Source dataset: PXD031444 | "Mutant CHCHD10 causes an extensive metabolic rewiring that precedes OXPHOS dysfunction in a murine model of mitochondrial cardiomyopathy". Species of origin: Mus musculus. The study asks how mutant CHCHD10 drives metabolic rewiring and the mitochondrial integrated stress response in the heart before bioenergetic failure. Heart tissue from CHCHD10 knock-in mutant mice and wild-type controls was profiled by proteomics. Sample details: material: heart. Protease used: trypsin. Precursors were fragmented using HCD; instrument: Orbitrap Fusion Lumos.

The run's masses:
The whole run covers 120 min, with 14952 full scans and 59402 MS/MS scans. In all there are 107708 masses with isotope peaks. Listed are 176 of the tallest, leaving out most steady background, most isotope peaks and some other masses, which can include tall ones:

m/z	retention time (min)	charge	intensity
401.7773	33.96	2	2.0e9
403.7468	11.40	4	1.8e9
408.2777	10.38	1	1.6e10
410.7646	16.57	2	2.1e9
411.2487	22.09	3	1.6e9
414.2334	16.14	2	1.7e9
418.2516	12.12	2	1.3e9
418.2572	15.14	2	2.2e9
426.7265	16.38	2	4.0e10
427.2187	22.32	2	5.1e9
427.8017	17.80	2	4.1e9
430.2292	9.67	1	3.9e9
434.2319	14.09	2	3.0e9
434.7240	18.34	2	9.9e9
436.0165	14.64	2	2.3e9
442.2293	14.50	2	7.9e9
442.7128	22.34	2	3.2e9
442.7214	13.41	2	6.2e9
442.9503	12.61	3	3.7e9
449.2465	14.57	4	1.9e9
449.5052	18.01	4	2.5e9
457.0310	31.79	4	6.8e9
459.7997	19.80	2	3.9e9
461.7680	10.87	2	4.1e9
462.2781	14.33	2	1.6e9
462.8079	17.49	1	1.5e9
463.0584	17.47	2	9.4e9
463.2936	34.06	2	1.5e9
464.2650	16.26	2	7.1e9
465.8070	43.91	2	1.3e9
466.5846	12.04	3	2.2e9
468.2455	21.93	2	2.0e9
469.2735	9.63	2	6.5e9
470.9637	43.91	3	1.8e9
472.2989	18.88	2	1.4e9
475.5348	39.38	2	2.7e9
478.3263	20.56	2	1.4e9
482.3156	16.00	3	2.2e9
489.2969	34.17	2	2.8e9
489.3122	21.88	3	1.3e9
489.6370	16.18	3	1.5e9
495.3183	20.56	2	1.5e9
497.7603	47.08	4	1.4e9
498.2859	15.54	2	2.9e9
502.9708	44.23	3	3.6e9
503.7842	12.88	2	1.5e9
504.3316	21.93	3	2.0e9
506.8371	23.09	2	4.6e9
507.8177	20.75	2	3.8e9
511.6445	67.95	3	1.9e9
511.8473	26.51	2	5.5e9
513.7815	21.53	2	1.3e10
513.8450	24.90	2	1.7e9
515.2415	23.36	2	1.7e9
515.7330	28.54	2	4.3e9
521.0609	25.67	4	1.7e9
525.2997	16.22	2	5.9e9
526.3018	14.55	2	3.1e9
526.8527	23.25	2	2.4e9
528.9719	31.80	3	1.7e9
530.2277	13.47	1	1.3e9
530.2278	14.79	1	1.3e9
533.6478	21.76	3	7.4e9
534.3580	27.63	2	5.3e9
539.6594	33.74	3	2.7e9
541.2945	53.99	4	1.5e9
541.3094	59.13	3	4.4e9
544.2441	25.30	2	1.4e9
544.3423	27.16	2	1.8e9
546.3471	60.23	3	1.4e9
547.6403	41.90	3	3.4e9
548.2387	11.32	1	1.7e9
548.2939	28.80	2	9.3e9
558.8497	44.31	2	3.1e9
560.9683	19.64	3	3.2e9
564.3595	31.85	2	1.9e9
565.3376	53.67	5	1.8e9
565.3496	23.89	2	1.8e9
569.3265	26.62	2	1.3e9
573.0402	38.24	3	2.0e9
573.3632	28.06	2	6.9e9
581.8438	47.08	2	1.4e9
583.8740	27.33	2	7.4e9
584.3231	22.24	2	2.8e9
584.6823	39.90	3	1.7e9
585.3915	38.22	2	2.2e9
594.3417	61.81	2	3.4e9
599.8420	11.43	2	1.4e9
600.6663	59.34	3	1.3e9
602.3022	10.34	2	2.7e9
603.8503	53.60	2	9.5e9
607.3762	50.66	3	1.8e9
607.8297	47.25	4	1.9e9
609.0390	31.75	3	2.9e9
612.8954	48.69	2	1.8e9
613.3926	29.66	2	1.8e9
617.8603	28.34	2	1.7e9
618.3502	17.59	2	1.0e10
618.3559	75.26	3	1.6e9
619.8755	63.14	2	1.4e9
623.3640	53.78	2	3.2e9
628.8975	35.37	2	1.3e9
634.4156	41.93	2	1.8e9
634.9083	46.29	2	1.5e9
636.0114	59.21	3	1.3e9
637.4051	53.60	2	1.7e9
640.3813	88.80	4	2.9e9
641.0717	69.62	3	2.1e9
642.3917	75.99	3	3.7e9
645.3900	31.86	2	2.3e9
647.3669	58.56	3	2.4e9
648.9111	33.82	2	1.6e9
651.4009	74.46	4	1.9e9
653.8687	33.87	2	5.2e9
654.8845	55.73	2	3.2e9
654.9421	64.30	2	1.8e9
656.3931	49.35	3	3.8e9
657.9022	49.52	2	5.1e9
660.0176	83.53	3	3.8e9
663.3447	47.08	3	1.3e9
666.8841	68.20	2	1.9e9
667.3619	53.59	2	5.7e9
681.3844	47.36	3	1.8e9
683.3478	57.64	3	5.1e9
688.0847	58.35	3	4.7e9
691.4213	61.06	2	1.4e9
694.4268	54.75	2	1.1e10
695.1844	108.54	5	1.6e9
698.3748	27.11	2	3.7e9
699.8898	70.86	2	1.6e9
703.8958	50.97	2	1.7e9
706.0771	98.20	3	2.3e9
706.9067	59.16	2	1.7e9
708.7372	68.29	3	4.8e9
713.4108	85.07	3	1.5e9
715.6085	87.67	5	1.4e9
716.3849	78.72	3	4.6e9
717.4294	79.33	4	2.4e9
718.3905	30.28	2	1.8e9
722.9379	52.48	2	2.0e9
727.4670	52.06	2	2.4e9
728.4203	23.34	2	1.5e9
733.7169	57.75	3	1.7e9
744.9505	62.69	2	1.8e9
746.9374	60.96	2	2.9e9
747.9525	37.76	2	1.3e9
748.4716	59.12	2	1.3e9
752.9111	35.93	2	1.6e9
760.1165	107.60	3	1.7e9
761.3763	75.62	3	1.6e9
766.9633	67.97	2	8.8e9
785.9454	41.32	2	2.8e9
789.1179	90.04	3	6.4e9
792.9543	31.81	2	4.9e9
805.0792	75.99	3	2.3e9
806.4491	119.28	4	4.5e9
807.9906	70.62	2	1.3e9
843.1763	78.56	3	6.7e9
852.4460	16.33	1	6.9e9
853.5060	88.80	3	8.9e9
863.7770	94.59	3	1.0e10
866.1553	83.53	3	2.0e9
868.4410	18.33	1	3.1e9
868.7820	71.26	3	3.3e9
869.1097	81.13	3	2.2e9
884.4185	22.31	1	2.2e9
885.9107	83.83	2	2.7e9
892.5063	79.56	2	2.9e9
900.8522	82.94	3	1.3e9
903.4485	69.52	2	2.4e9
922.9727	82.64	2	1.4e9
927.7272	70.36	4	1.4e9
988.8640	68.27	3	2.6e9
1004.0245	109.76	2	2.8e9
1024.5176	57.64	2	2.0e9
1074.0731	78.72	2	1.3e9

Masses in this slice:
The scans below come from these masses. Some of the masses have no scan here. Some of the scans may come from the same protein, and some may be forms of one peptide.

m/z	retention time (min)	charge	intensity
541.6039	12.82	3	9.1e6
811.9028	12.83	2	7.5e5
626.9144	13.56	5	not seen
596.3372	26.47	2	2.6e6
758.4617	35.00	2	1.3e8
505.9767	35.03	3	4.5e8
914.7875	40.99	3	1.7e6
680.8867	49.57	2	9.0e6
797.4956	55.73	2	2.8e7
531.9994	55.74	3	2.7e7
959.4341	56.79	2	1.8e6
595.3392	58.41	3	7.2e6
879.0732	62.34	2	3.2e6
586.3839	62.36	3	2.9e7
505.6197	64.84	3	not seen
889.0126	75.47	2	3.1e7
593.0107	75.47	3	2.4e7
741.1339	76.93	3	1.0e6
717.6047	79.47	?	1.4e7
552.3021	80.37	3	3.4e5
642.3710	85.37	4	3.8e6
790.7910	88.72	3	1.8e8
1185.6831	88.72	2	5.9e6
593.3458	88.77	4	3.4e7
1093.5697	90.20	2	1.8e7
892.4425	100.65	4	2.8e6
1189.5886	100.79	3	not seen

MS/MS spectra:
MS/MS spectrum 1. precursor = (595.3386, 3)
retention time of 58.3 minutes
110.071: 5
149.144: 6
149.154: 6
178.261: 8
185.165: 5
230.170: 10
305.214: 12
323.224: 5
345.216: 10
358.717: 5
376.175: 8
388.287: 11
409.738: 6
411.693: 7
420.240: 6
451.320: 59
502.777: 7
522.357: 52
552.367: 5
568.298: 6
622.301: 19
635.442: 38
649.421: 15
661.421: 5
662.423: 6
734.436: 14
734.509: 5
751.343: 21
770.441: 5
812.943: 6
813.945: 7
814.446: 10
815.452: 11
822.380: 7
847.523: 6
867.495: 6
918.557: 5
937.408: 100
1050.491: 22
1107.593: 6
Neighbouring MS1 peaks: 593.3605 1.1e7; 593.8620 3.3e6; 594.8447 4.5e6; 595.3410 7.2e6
Assignment: [TMTpro]-DSDEADLVLAK[TMTpro] 0.99
Protein: Chromobox protein homolog 3 (Cbx3, P23198)
Assigned peaks:
937.408,b6
451.320,y1
522.357,y2
635.442,y3
1050.491,b7
751.343,b4
622.301,b3
305.214,intact tag
822.380,b5
420.240,b1
734.509,y4

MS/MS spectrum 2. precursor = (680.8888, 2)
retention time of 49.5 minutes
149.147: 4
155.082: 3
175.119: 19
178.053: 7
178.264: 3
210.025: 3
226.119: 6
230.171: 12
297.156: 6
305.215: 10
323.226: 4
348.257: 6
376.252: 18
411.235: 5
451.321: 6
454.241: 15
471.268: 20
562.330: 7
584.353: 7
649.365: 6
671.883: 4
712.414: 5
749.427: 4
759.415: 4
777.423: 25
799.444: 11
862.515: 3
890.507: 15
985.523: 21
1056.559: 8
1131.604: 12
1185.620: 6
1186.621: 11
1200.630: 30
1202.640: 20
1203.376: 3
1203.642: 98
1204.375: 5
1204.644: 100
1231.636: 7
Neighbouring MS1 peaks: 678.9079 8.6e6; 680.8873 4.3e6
Assignment: [TMTpro]-AWSQLPGAAR 0.99
Protein: Aldehyde dehydrogenase family 16 member A1 (Aldh16a1, Q571I9)
Assigned peaks:
777.423,b4
985.523,y9
471.268,y5
175.119,y1
376.252,b1
890.507,b5
454.241,y5-NH3
799.444,y8
305.215,intact tag
562.330,b2
584.353,y6
348.257,a1
226.119,internal PGA
297.156,internal PGAA
649.365,b3
712.414,y7
671.883,prec-H2O++
759.415,b4-H2O
749.427,a4
862.515,a5

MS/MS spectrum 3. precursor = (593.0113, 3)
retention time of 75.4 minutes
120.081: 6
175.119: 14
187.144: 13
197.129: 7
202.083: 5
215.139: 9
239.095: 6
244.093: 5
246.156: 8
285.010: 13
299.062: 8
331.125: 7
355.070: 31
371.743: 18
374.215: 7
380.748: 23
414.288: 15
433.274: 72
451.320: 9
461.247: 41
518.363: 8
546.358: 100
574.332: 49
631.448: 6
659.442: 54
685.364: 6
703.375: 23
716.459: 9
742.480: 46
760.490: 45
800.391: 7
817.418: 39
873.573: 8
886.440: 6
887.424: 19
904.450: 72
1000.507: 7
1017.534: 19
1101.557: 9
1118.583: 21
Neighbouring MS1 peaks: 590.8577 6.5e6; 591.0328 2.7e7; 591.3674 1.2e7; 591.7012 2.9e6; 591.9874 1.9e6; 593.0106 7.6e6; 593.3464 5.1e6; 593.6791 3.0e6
Assignment: [TMTpro]-QLLTLSNELSQAR 0.99
Protein: Ezrin (Ezr, P26040)
Assigned peaks:
546.358,b2
433.274,b1
904.450,y8
659.442,b3
574.332,y5
742.480,b4-H2O
760.490,b4
461.247,y4
817.418,y7
703.375,y6
1118.583,y10
1017.534,y9
887.424,y8-NH3
175.119,y1
187.144,internal LT-CO
215.139,internal LT
1101.557,y10-NH3
518.363,a2
246.156,y2
873.573,b5
800.391,y7-NH3
331.125,internal SNE
1000.507,y9-NH3
374.215,y3
197.129,internal LT-H2O
886.440,y8-H2O
685.364,y6-H2O
631.448,a3
244.093,internal NE
202.083,internal SN

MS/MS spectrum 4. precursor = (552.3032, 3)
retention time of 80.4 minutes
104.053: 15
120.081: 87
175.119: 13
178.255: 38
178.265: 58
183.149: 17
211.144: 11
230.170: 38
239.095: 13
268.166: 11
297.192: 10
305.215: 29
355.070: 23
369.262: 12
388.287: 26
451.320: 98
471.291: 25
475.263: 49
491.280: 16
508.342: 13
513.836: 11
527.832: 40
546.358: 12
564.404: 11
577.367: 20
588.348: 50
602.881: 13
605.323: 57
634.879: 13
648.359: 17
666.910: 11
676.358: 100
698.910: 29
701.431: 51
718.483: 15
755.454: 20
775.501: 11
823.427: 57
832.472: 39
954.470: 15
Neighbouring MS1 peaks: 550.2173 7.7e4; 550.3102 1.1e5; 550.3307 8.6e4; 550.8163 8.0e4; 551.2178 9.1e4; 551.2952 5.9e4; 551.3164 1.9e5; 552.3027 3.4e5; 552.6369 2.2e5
Assignment: [TMTpro]-ADNAFMLLTQAR 0.99
Protein: BTB/POZ domain-containing protein 1 (Btbd1, P58544)
Assigned peaks:
676.358,b4
120.081,F immonium
605.323,b3
823.427,b5
701.431,y6
588.348,y5
475.263,y4
832.472,y7
305.215,intact tag
491.280,b2
104.053,M immonium
954.470,b6
175.119,y1

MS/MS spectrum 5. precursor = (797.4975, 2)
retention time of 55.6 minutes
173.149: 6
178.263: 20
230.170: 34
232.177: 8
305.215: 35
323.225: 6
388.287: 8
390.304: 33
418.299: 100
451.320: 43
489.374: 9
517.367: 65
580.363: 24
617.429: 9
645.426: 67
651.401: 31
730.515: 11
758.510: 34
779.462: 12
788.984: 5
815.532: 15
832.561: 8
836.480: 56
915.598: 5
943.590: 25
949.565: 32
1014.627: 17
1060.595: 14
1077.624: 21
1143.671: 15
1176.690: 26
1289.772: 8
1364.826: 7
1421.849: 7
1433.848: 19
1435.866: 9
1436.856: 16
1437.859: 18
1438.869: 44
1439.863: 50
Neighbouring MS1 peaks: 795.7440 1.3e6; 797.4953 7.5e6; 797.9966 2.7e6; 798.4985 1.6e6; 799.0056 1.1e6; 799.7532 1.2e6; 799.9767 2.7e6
Assignment: [TMTpro]-LVQLGQAEK[TMTpro] 0.99
Protein: Ubiquinone biosynthesis protein COQ9, mitochondrial (Coq9, Q8K1Z0)
Assigned peaks:
418.299,b1
645.426,b3
517.367,b2
836.480,y5
451.320,y1
305.215,intact tag
758.510,b4
390.304,a1
949.565,y6
651.401,y3
1176.690,y8
943.590,b6
580.363,y2
1077.624,y7
1014.627,b7
1143.671,b8
815.532,b5
1060.595,y7-NH3
779.462,y4
730.515,a4
489.374,a2
617.429,a3
915.598,a6
788.984,prec-NH3++

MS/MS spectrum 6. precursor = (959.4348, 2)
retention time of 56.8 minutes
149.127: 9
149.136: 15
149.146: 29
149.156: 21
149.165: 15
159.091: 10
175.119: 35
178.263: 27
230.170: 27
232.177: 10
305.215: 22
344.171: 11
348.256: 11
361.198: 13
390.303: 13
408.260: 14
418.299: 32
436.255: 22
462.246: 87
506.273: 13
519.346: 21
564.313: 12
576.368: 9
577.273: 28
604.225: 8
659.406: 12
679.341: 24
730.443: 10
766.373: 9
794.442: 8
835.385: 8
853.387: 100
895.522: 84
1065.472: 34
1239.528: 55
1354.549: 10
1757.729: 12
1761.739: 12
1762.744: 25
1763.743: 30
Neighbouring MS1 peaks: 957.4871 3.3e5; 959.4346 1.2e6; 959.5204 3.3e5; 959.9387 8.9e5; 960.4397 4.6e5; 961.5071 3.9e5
Assignment: [TMTpro]-MQDSSPDFEDTWR 0.99
Protein: Ubiquinone biosynthesis protein COQ9, mitochondrial (Coq9, Q8K1Z0)
Assigned peaks:
853.387,y6
462.246,y3
1239.528,y10
175.119,y1
577.273,y4
679.341,b3
305.215,intact tag
436.255,b1
408.260,a1
361.198,y2
564.313,b2
344.171,y2-NH3
159.091,W immonium
1354.549,y11
766.373,b4
604.225,internal PDFED

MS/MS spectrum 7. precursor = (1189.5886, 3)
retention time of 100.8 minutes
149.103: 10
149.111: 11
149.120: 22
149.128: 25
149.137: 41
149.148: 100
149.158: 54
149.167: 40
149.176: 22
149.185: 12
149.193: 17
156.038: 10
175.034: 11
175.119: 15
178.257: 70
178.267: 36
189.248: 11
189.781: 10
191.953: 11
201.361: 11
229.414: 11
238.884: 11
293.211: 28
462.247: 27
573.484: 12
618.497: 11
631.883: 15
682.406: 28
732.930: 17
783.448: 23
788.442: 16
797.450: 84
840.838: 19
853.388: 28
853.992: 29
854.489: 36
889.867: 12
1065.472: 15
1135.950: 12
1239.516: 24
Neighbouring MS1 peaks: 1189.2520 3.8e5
Assignment: [TMTpro]-RAVLAGIYNTTELVMM[Oxidation]QDSSPDFEDTWR with an M+1 precursor 0.45; else [TMTpro]-RAVLAGIYNTTELVM[Oxidation]MQDSSPDFEDTWR with an M+1 precursor 0.40
Same sequence; the site is what is uncertain.
Protein: Ubiquinone biosynthesis protein COQ9, mitochondrial (Coq9, Q8K1Z0)
Assigned peaks, taking the likeliest candidate:
797.450,b12++
854.489,b13++ isotope
853.992,b13++
682.406,b10++
853.388,y6
462.247,y3
732.930,b11++
788.442,b12-H2O++
1065.472,y8
175.119,y1
631.883,b9++

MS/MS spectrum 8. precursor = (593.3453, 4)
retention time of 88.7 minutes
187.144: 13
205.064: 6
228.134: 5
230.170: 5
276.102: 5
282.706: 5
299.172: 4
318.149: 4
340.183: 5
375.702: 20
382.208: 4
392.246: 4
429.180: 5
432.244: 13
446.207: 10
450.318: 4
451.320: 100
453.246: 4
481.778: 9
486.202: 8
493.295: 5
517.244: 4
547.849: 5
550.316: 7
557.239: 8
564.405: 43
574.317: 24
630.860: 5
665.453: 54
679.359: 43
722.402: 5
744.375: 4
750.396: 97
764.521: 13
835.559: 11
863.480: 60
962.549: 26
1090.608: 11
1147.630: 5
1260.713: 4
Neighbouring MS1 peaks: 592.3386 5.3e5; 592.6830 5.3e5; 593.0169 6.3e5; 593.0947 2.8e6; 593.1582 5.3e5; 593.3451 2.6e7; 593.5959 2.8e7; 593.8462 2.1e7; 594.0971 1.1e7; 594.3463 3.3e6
Assignment: [TMTpro]-STGEALVQGLM[Oxidation]GAAVTLK[TMTpro] 0.99
Protein: Ubiquinone biosynthesis protein COQ9, mitochondrial (Coq9, Q8K1Z0)
Assigned peaks:
451.320,y1
750.396,b5
863.480,b6
665.453,y3
564.405,y2
679.359,b4
962.549,b7
764.521,y4
835.559,y5
1090.608,b8
446.207,internal QGLM[Oxidation]
550.316,b3
205.064,internal M[Oxidation]G
276.102,internal M[Oxidation]GA
722.402,a5
1147.630,b9
228.134,internal VQ
282.706,y2++
493.295,b2
318.149,internal GLM[Oxidation]
1260.713,b10
299.172,internal QGL
392.246,b1

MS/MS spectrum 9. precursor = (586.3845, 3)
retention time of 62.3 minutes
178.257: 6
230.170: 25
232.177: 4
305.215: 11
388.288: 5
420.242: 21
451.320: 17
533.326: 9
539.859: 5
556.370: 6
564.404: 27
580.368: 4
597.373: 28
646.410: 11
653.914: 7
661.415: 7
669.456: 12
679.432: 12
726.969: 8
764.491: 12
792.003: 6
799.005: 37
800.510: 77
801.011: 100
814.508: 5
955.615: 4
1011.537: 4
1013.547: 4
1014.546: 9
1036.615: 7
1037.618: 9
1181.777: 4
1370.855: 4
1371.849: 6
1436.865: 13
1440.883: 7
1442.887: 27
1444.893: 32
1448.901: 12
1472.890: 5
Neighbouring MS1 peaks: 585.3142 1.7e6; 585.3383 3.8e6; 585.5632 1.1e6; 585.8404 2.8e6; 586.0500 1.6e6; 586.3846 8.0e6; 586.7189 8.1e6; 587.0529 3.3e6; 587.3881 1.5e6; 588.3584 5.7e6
Assignment: [TMTpro]-DLIK[TMTpro]DLK[TMTpro] 0.99
Protein: Annexin A7 (Anxa7, Q07076) (or a close relative)
Assigned peaks:
597.373,b5++
564.404,y2
420.242,b1
451.320,y1
679.432,y3
669.456,y6++
305.215,intact tag
646.410,b3
533.326,b2
661.415,y3-H2O
653.914,b6++
556.370,y4++
539.859,b4++

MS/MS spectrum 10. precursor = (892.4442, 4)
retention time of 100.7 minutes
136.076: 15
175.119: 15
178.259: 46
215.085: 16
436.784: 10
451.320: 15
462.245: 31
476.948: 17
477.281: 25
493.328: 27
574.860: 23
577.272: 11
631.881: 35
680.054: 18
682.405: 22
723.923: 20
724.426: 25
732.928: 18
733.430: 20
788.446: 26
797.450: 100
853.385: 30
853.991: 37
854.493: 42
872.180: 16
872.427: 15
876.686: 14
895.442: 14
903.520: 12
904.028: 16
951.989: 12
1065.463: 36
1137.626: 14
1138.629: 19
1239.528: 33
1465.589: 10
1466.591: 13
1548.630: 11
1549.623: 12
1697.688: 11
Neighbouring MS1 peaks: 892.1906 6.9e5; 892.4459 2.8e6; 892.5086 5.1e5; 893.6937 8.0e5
Assignment: [TMTpro]-RAVLAGIYNTTELVMM[Oxidation]QDSSPDFEDTWR with an M+1 precursor 0.50; else [TMTpro]-RAVLAGIYNTTELVM[Oxidation]MQDSSPDFEDTWR with an M+1 precursor 0.40
Same sequence; the site is what is uncertain.
Protein: Ubiquinone biosynthesis protein COQ9, mitochondrial (Coq9, Q8K1Z0)
Assigned peaks, taking the likeliest candidate:
797.450,b12++
854.493,b13++ isotope
853.991,b13++
1065.463,y8
631.881,b9++
1239.528,y10
462.245,y3
853.385,y6
493.328,b7++
788.446,b12-H2O++
724.426,b11-H2O++ isotope
574.860,b8++
682.405,b10++
723.923,b11-H2O++
733.430,b11++ isotope
732.928,b11++
904.028,b14++ isotope
136.076,Y immonium
175.119,y1
1466.591,y12-NH3 isotope
903.520,b14++
577.272,y4
436.784,b6++
1465.589,y12-NH3

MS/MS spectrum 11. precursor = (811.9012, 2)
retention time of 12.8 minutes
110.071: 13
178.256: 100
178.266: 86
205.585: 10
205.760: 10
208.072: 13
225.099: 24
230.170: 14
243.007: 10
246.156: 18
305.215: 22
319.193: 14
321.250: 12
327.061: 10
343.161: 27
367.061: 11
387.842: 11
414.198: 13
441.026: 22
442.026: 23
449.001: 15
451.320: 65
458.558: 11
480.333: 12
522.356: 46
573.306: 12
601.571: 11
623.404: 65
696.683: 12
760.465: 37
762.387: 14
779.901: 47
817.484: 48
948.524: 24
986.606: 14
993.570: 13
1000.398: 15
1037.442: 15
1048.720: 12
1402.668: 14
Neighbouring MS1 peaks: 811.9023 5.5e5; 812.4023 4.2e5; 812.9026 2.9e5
Assignment: INDAM[Oxidation]NMGHTAK[TMTpro] 0.95
Protein: Ubiquinone biosynthesis protein COQ9, mitochondrial (Coq9, Q8K1Z0)
Assigned peaks:
623.404,y3
451.320,y1
817.484,y5
779.901,prec-CH4SO++
522.356,y2
760.465,y4
343.161,b3
948.524,y6
305.215,intact tag
1037.442,b10-CH4SO
1000.398,b9
414.198,b4
110.071,H immonium

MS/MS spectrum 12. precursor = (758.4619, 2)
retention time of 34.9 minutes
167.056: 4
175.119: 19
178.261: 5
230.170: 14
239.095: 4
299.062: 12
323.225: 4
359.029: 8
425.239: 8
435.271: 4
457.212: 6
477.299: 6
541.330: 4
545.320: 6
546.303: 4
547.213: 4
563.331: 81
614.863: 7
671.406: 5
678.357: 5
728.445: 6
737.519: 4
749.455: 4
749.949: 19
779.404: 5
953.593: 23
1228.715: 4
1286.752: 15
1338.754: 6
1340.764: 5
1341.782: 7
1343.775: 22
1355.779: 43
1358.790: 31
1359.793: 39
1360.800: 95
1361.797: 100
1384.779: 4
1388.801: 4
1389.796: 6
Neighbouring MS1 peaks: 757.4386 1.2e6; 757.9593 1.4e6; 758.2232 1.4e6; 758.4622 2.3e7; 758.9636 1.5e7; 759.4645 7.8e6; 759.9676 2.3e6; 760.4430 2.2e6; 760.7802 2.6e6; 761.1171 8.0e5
Assignment: [TMTpro]-K[TMTpro]TDQFLR 0.99
Protein: Ubiquinone biosynthesis protein COQ9, mitochondrial (Coq9, Q8K1Z0)
Assigned peaks:
563.331,y4
953.593,b3
749.949,prec-NH3++
175.119,y1
614.863,b5++
545.320,y4-H2O
671.406,b6++
779.404,y6
678.357,y5
546.303,y4-NH3
749.455,prec-H2O++
737.519,b1
541.330,b4++
1228.715,b5
435.271,y3

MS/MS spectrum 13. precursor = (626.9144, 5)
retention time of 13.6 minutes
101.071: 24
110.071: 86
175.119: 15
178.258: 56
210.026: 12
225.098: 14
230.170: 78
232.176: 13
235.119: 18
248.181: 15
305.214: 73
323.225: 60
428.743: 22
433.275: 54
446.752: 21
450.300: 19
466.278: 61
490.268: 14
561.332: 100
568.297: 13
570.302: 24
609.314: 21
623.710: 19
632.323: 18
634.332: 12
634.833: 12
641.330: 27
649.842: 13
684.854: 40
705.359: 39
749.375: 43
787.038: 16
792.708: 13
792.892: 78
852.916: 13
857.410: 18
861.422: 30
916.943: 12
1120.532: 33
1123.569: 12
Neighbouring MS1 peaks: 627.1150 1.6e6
Assignment: [TMTpro]-QQPPHSSSQQHSETQGPEFSRPPPR 0.99
Protein: Ubiquinone biosynthesis protein COQ9, mitochondrial (Coq9, Q8K1Z0)
Assigned peaks:
561.332,b2
110.071,H immonium
792.892,y14++
305.214,intact tag
466.278,y4
433.275,b1
749.375,y13++
684.854,y12++
705.359,b10++
861.422,y15++
641.330,b9++
570.302,y10++
101.071,Q immonium
428.743,y7++
446.752,b5++
235.119,internal PH
632.323,b9-H2O++
857.410,y23+++
175.119,y1
225.098,internal HS
490.268,b6++
792.708,y21+++
852.916,y15-NH3++
568.297,b8-H2O++
634.833,y11++ isotope
634.332,y11++
916.943,y16-NH3++

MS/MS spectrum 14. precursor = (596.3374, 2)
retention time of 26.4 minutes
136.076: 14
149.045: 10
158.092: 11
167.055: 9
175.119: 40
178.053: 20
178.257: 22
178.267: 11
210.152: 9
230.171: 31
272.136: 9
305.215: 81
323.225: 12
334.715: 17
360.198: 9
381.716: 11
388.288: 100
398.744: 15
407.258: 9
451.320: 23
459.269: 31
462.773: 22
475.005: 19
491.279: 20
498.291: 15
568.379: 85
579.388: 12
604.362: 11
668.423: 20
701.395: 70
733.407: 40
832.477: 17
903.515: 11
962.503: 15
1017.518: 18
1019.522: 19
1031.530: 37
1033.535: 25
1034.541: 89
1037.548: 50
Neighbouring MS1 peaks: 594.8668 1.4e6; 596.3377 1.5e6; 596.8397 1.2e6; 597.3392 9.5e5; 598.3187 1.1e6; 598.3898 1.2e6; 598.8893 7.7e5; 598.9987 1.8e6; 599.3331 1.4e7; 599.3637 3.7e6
Assignment: [TMTpro]-ADLEVANR 0.99
Protein: Protein fem-1 homolog A-A (Fem1aa, Q9Z2G1) (or a close relative)
Assigned peaks:
305.215,intact tag
701.395,y6
175.119,y1
733.407,b4
459.269,y4
491.279,b2
832.477,b5
604.362,b3
158.092,y1-NH3
903.515,b6
360.198,y3
272.136,y2-NH3

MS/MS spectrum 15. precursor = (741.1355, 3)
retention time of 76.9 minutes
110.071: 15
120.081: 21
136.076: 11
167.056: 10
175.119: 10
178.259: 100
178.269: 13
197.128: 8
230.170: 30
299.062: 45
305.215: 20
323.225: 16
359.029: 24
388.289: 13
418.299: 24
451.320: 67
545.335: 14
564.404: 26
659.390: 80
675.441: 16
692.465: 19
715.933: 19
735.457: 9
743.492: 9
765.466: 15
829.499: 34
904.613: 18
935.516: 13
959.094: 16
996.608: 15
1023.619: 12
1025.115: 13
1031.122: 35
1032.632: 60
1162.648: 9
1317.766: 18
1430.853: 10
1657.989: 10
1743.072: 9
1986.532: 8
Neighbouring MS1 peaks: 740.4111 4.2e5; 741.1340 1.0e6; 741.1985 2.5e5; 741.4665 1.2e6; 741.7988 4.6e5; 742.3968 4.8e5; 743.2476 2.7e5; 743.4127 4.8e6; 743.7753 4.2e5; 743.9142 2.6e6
Assignment: [TMTpro]-IVVTRSEIDLVQIK[TMTpro] 0.99
Protein: Annexin A7 (Anxa7, Q07076)
Assigned peaks:
659.390,b9++
451.320,y1
829.499,b12++
564.404,y2
418.299,b1
305.215,intact tag
715.933,b10++
692.465,y3
904.613,y5
1317.766,b9
675.441,y3-NH3
765.466,b11++
545.335,b7++
1657.989,b12
1430.853,b10
735.457,prec-NH3+++

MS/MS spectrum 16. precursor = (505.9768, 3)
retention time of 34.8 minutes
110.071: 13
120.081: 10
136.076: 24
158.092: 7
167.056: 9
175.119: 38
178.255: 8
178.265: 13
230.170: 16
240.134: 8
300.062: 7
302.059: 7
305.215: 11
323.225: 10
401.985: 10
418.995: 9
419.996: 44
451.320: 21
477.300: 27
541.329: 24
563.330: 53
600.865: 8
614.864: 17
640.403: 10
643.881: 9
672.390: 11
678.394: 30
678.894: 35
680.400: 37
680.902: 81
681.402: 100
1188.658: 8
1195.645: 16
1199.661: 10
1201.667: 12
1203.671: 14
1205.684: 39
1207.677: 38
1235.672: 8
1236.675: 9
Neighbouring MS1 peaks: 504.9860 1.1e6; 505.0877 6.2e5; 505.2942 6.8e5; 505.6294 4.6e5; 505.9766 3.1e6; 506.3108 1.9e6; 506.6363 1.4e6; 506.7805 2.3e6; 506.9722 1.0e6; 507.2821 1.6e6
The same neutral mass as scan 12, in a different charge state and at about the same time. Shared peaks include scan 12's b4++, b5++, y1 and y4.
Assignment: [TMTpro]-K[TMTpro]TDQFLR 0.95
Protein: Ubiquinone biosynthesis protein COQ9, mitochondrial (Coq9, Q8K1Z0)
Assigned peaks:
563.330,y4
175.119,y1
477.300,b3++
541.329,b4++
614.864,b5++
305.215,intact tag
120.081,F immonium
158.092,y1-NH3

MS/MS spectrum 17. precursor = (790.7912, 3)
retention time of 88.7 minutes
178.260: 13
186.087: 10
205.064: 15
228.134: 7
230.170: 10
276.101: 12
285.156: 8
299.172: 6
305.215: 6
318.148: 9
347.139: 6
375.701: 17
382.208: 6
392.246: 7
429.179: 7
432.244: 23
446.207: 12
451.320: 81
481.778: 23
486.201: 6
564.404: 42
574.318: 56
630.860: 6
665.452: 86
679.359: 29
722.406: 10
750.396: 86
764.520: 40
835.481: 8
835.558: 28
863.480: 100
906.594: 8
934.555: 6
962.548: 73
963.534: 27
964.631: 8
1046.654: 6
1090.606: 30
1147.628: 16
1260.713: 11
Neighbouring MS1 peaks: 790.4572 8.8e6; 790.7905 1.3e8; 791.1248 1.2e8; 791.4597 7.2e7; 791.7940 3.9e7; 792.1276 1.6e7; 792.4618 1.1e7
Same neutral mass as scan 8, at another charge and at about the same time. The peaks in common include scan 8's b8, b9, b10, y1, y2, y3, y4 and y5.
Assignment: [TMTpro]-STGEALVQGLM[Oxidation]GAAVTLK[TMTpro] 0.99
Protein: Ubiquinone biosynthesis protein COQ9, mitochondrial (Coq9, Q8K1Z0)
Assigned peaks:
863.480,b6
665.452,y3
750.396,b5
451.320,y1
962.548,b7
564.404,y2
764.520,y4
1090.606,b8
679.359,b4
835.558,y5
1147.628,b9
205.064,internal M[Oxidation]G
276.101,internal M[Oxidation]GA
446.207,internal QGLM[Oxidation]
1260.713,b10
186.087,internal QG
722.406,a5
318.148,internal GLM[Oxidation]
285.156,internal VQG
835.481,a6
906.594,y6
228.134,internal VQ
392.246,b1
1046.654,y8-CH4SO
305.215,intact tag
347.139,internal M[Oxidation]GAA
299.172,internal QGL
934.555,a7

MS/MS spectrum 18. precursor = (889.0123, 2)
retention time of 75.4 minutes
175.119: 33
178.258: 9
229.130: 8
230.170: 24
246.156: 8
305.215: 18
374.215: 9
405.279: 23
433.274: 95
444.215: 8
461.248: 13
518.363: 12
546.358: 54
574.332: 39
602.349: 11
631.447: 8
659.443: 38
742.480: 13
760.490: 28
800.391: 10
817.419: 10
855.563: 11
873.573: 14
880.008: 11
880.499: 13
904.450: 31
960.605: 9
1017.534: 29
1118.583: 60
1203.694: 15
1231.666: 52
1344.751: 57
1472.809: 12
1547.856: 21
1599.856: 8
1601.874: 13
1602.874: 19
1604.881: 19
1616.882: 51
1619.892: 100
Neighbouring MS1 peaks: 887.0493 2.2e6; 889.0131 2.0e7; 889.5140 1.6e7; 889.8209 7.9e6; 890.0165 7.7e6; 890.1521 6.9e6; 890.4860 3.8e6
Same neutral mass as scan 3, in a different charge state and at about the same time. Shared peaks include that scan's y2, y3, y4, y5, y7, y8, y9 and y10.
Assignment: [TMTpro]-QLLTLSNELSQAR 0.99
Protein: Ezrin (Ezr, P26040)
Assigned peaks:
433.274,b1
1118.583,y10
1344.751,y12
546.358,b2
1231.666,y11
574.332,y5
659.443,b3
175.119,y1
904.450,y8
1017.534,y9
760.490,b4
405.279,a1
305.215,intact tag
1203.694,b8
873.573,b5
461.248,y4
880.499,prec-NH3++
742.480,b4-H2O
518.363,a2
880.008,prec-H2O++
855.563,b5-H2O
800.391,y7-NH3
817.419,y7
960.605,b6
374.215,y3
229.130,y2-NH3
631.447,a3
246.156,y2

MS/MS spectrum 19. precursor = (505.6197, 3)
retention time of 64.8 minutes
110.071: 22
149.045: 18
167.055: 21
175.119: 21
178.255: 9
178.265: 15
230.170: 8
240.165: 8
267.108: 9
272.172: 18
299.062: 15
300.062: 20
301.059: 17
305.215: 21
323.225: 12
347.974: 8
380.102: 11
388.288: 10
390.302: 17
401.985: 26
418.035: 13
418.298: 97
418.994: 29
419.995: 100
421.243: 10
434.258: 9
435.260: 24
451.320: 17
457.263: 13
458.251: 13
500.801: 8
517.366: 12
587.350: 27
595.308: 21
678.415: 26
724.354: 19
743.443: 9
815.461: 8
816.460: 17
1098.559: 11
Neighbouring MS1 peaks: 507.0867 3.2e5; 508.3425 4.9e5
Assignment: [TMTpro]-IPYIEHWPR 0.99
Protein: Ubiquinone biosynthesis protein COQ9, mitochondrial (Coq9, Q8K1Z0)
Assigned peaks:
418.298,b1
678.415,b3
110.071,H immonium
175.119,y1
305.215,intact tag
595.308,y4
724.354,y5
272.172,y2
390.302,a1
458.251,y3

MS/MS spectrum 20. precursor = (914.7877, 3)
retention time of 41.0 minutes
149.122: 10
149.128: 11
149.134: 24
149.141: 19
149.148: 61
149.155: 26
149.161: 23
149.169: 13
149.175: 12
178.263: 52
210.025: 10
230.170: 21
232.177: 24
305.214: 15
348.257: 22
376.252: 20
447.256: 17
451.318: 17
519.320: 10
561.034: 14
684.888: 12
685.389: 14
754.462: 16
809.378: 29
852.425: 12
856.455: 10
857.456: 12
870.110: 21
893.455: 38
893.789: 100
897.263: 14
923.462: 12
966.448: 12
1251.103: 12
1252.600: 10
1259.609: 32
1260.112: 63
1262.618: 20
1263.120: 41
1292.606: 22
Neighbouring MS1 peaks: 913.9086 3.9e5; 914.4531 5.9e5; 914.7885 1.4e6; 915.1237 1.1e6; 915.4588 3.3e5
Assignment: unknown

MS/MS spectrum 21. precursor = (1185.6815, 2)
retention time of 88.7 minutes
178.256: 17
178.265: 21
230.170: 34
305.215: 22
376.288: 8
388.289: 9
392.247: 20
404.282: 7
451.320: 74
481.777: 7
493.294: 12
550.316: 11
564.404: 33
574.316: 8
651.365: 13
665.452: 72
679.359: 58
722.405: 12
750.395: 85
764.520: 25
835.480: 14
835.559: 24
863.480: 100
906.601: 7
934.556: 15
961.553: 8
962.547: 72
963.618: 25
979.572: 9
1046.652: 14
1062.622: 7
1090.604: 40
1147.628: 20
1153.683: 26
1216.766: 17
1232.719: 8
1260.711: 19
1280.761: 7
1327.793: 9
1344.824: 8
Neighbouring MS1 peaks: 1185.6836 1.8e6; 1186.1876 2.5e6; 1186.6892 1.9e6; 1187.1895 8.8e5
Same neutral mass as scan 17, in a different charge state and at about the same time. Shared peaks include scan 17's b9, b10, y1, y2, y3, y4, y5 and y6.
Assignment: [TMTpro]-STGEALVQGLM[Oxidation]GAAVTLK[TMTpro] 0.99
Protein: Ubiquinone biosynthesis protein COQ9, mitochondrial (Coq9, Q8K1Z0)
Assigned peaks:
863.480,b6
750.395,b5
451.320,y1
665.452,y3
962.547,b7
679.359,b4
1090.604,b8
564.404,y2
1153.683,prec-CH4SO++
764.520,y4
963.618,y7
835.559,y5
305.215,intact tag
392.247,b1
1147.628,b9
1260.711,b10
1216.766,y10-CH4SO
934.556,a7
835.480,a6
1046.652,y8-CH4SO
651.365,a4
493.294,b2
722.405,a5
550.316,b3
1344.824,y11-CH4SO
1232.719,a10
1280.761,y10
906.601,y6

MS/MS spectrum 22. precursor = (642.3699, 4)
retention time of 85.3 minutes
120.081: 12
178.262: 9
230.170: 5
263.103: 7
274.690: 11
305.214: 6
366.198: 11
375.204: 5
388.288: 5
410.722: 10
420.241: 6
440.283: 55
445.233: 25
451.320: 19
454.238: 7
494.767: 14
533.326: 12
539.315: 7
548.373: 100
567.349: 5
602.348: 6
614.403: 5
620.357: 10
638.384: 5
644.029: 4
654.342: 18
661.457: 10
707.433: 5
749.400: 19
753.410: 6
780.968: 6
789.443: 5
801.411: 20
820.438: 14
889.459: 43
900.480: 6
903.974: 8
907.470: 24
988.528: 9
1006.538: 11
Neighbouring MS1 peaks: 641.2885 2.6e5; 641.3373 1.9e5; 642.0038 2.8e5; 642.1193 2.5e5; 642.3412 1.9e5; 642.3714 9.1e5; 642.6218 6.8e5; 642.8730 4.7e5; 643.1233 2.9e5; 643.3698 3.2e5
Assignment: [TMTpro]-SVEETRM[Oxidation]K[TMTpro]ELSSLK[TMTpro] with an M+1 precursor 0.35; else [TMTpro]-SVAIMFQNSVYITFLPK[TMTpro] 0.05
The fragments do not clearly separate these candidates.
Protein: ATP-binding cassette sub-family C member 9 (Abcc9, P70170), if the peptide is right
Assigned peaks, taking the likeliest candidate:
451.320,y1
749.400,b4
494.767,b6-H2O++
1006.538,b6
620.357,b3
988.528,b6-H2O
602.348,b3-H2O
305.214,intact tag

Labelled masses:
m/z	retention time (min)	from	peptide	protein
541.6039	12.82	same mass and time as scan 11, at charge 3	INDAM[Oxidation]NMGHTAK[TMTpro]	Coq9
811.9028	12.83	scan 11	INDAM[Oxidation]NMGHTAK[TMTpro]	Coq9
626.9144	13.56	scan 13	[TMTpro]-QQPPHSSSQQHSETQGPEFSRPPPR	Coq9
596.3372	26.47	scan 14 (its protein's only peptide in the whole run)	[TMTpro]-ADLEVANR	Fem1aa (or a close relative) (rests on one peptide)
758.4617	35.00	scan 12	[TMTpro]-K[TMTpro]TDQFLR	Coq9
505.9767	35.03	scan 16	[TMTpro]-K[TMTpro]TDQFLR	Coq9
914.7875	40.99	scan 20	no label	-
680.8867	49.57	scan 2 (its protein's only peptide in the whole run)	[TMTpro]-AWSQLPGAAR	Aldh16a1 (rests on one peptide)
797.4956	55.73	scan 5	[TMTpro]-LVQLGQAEK[TMTpro]	Coq9
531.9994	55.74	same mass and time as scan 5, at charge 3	[TMTpro]-LVQLGQAEK[TMTpro]	Coq9
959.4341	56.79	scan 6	[TMTpro]-MQDSSPDFEDTWR	Coq9
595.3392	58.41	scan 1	[TMTpro]-DSDEADLVLAK[TMTpro]	Cbx3
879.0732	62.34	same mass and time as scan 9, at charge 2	[TMTpro]-DLIK[TMTpro]DLK[TMTpro]	Anxa7 (or a close relative)
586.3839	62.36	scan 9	[TMTpro]-DLIK[TMTpro]DLK[TMTpro]	Anxa7 (or a close relative)
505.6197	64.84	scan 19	[TMTpro]-IPYIEHWPR	Coq9
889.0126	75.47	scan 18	[TMTpro]-QLLTLSNELSQAR	Ezr
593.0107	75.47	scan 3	[TMTpro]-QLLTLSNELSQAR	Ezr
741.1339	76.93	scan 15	[TMTpro]-IVVTRSEIDLVQIK[TMTpro]	Anxa7
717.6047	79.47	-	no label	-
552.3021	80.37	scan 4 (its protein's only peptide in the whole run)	[TMTpro]-ADNAFMLLTQAR	Btbd1 (rests on one peptide)
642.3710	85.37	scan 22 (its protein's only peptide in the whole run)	[TMTpro]-SVEETRM[Oxidation]K[TMTpro]ELSSLK[TMTpro] with an M+1 precursor (only a guess)	Abcc9, if the peptide is right (rests on one peptide)
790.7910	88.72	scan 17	[TMTpro]-STGEALVQGLM[Oxidation]GAAVTLK[TMTpro]	Coq9
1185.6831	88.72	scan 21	[TMTpro]-STGEALVQGLM[Oxidation]GAAVTLK[TMTpro]	Coq9
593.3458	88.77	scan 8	[TMTpro]-STGEALVQGLM[Oxidation]GAAVTLK[TMTpro]	Coq9
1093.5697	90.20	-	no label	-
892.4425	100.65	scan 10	[TMTpro]-RAVLAGIYNTTELVMM[Oxidation]QDSSPDFEDTWR with an M+1 precursor (site uncertain)	Coq9
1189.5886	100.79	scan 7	[TMTpro]-RAVLAGIYNTTELVMM[Oxidation]QDSSPDFEDTWR with an M+1 precursor (site uncertain)	Coq9

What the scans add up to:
- Scans 5, 6, 7, 8, 10, 11, 12, 13, 16, 17, 19 and 21: 8 peptides of Ubiquinone biosynthesis protein COQ9, mitochondrial (Coq9, Q8K1Z0). These scans cover residues 52-76, 162-170, 172-178, 189-197, 239-266, 272-283 and 287-304 of its 313 residues.
- Scans 9 and 15: 2 peptides of Annexin A7 (Anxa7, Q07076). These scans cover residues 209-215 and 417-430 of its 463 residues. 1 of the peptides could also come from a close relative.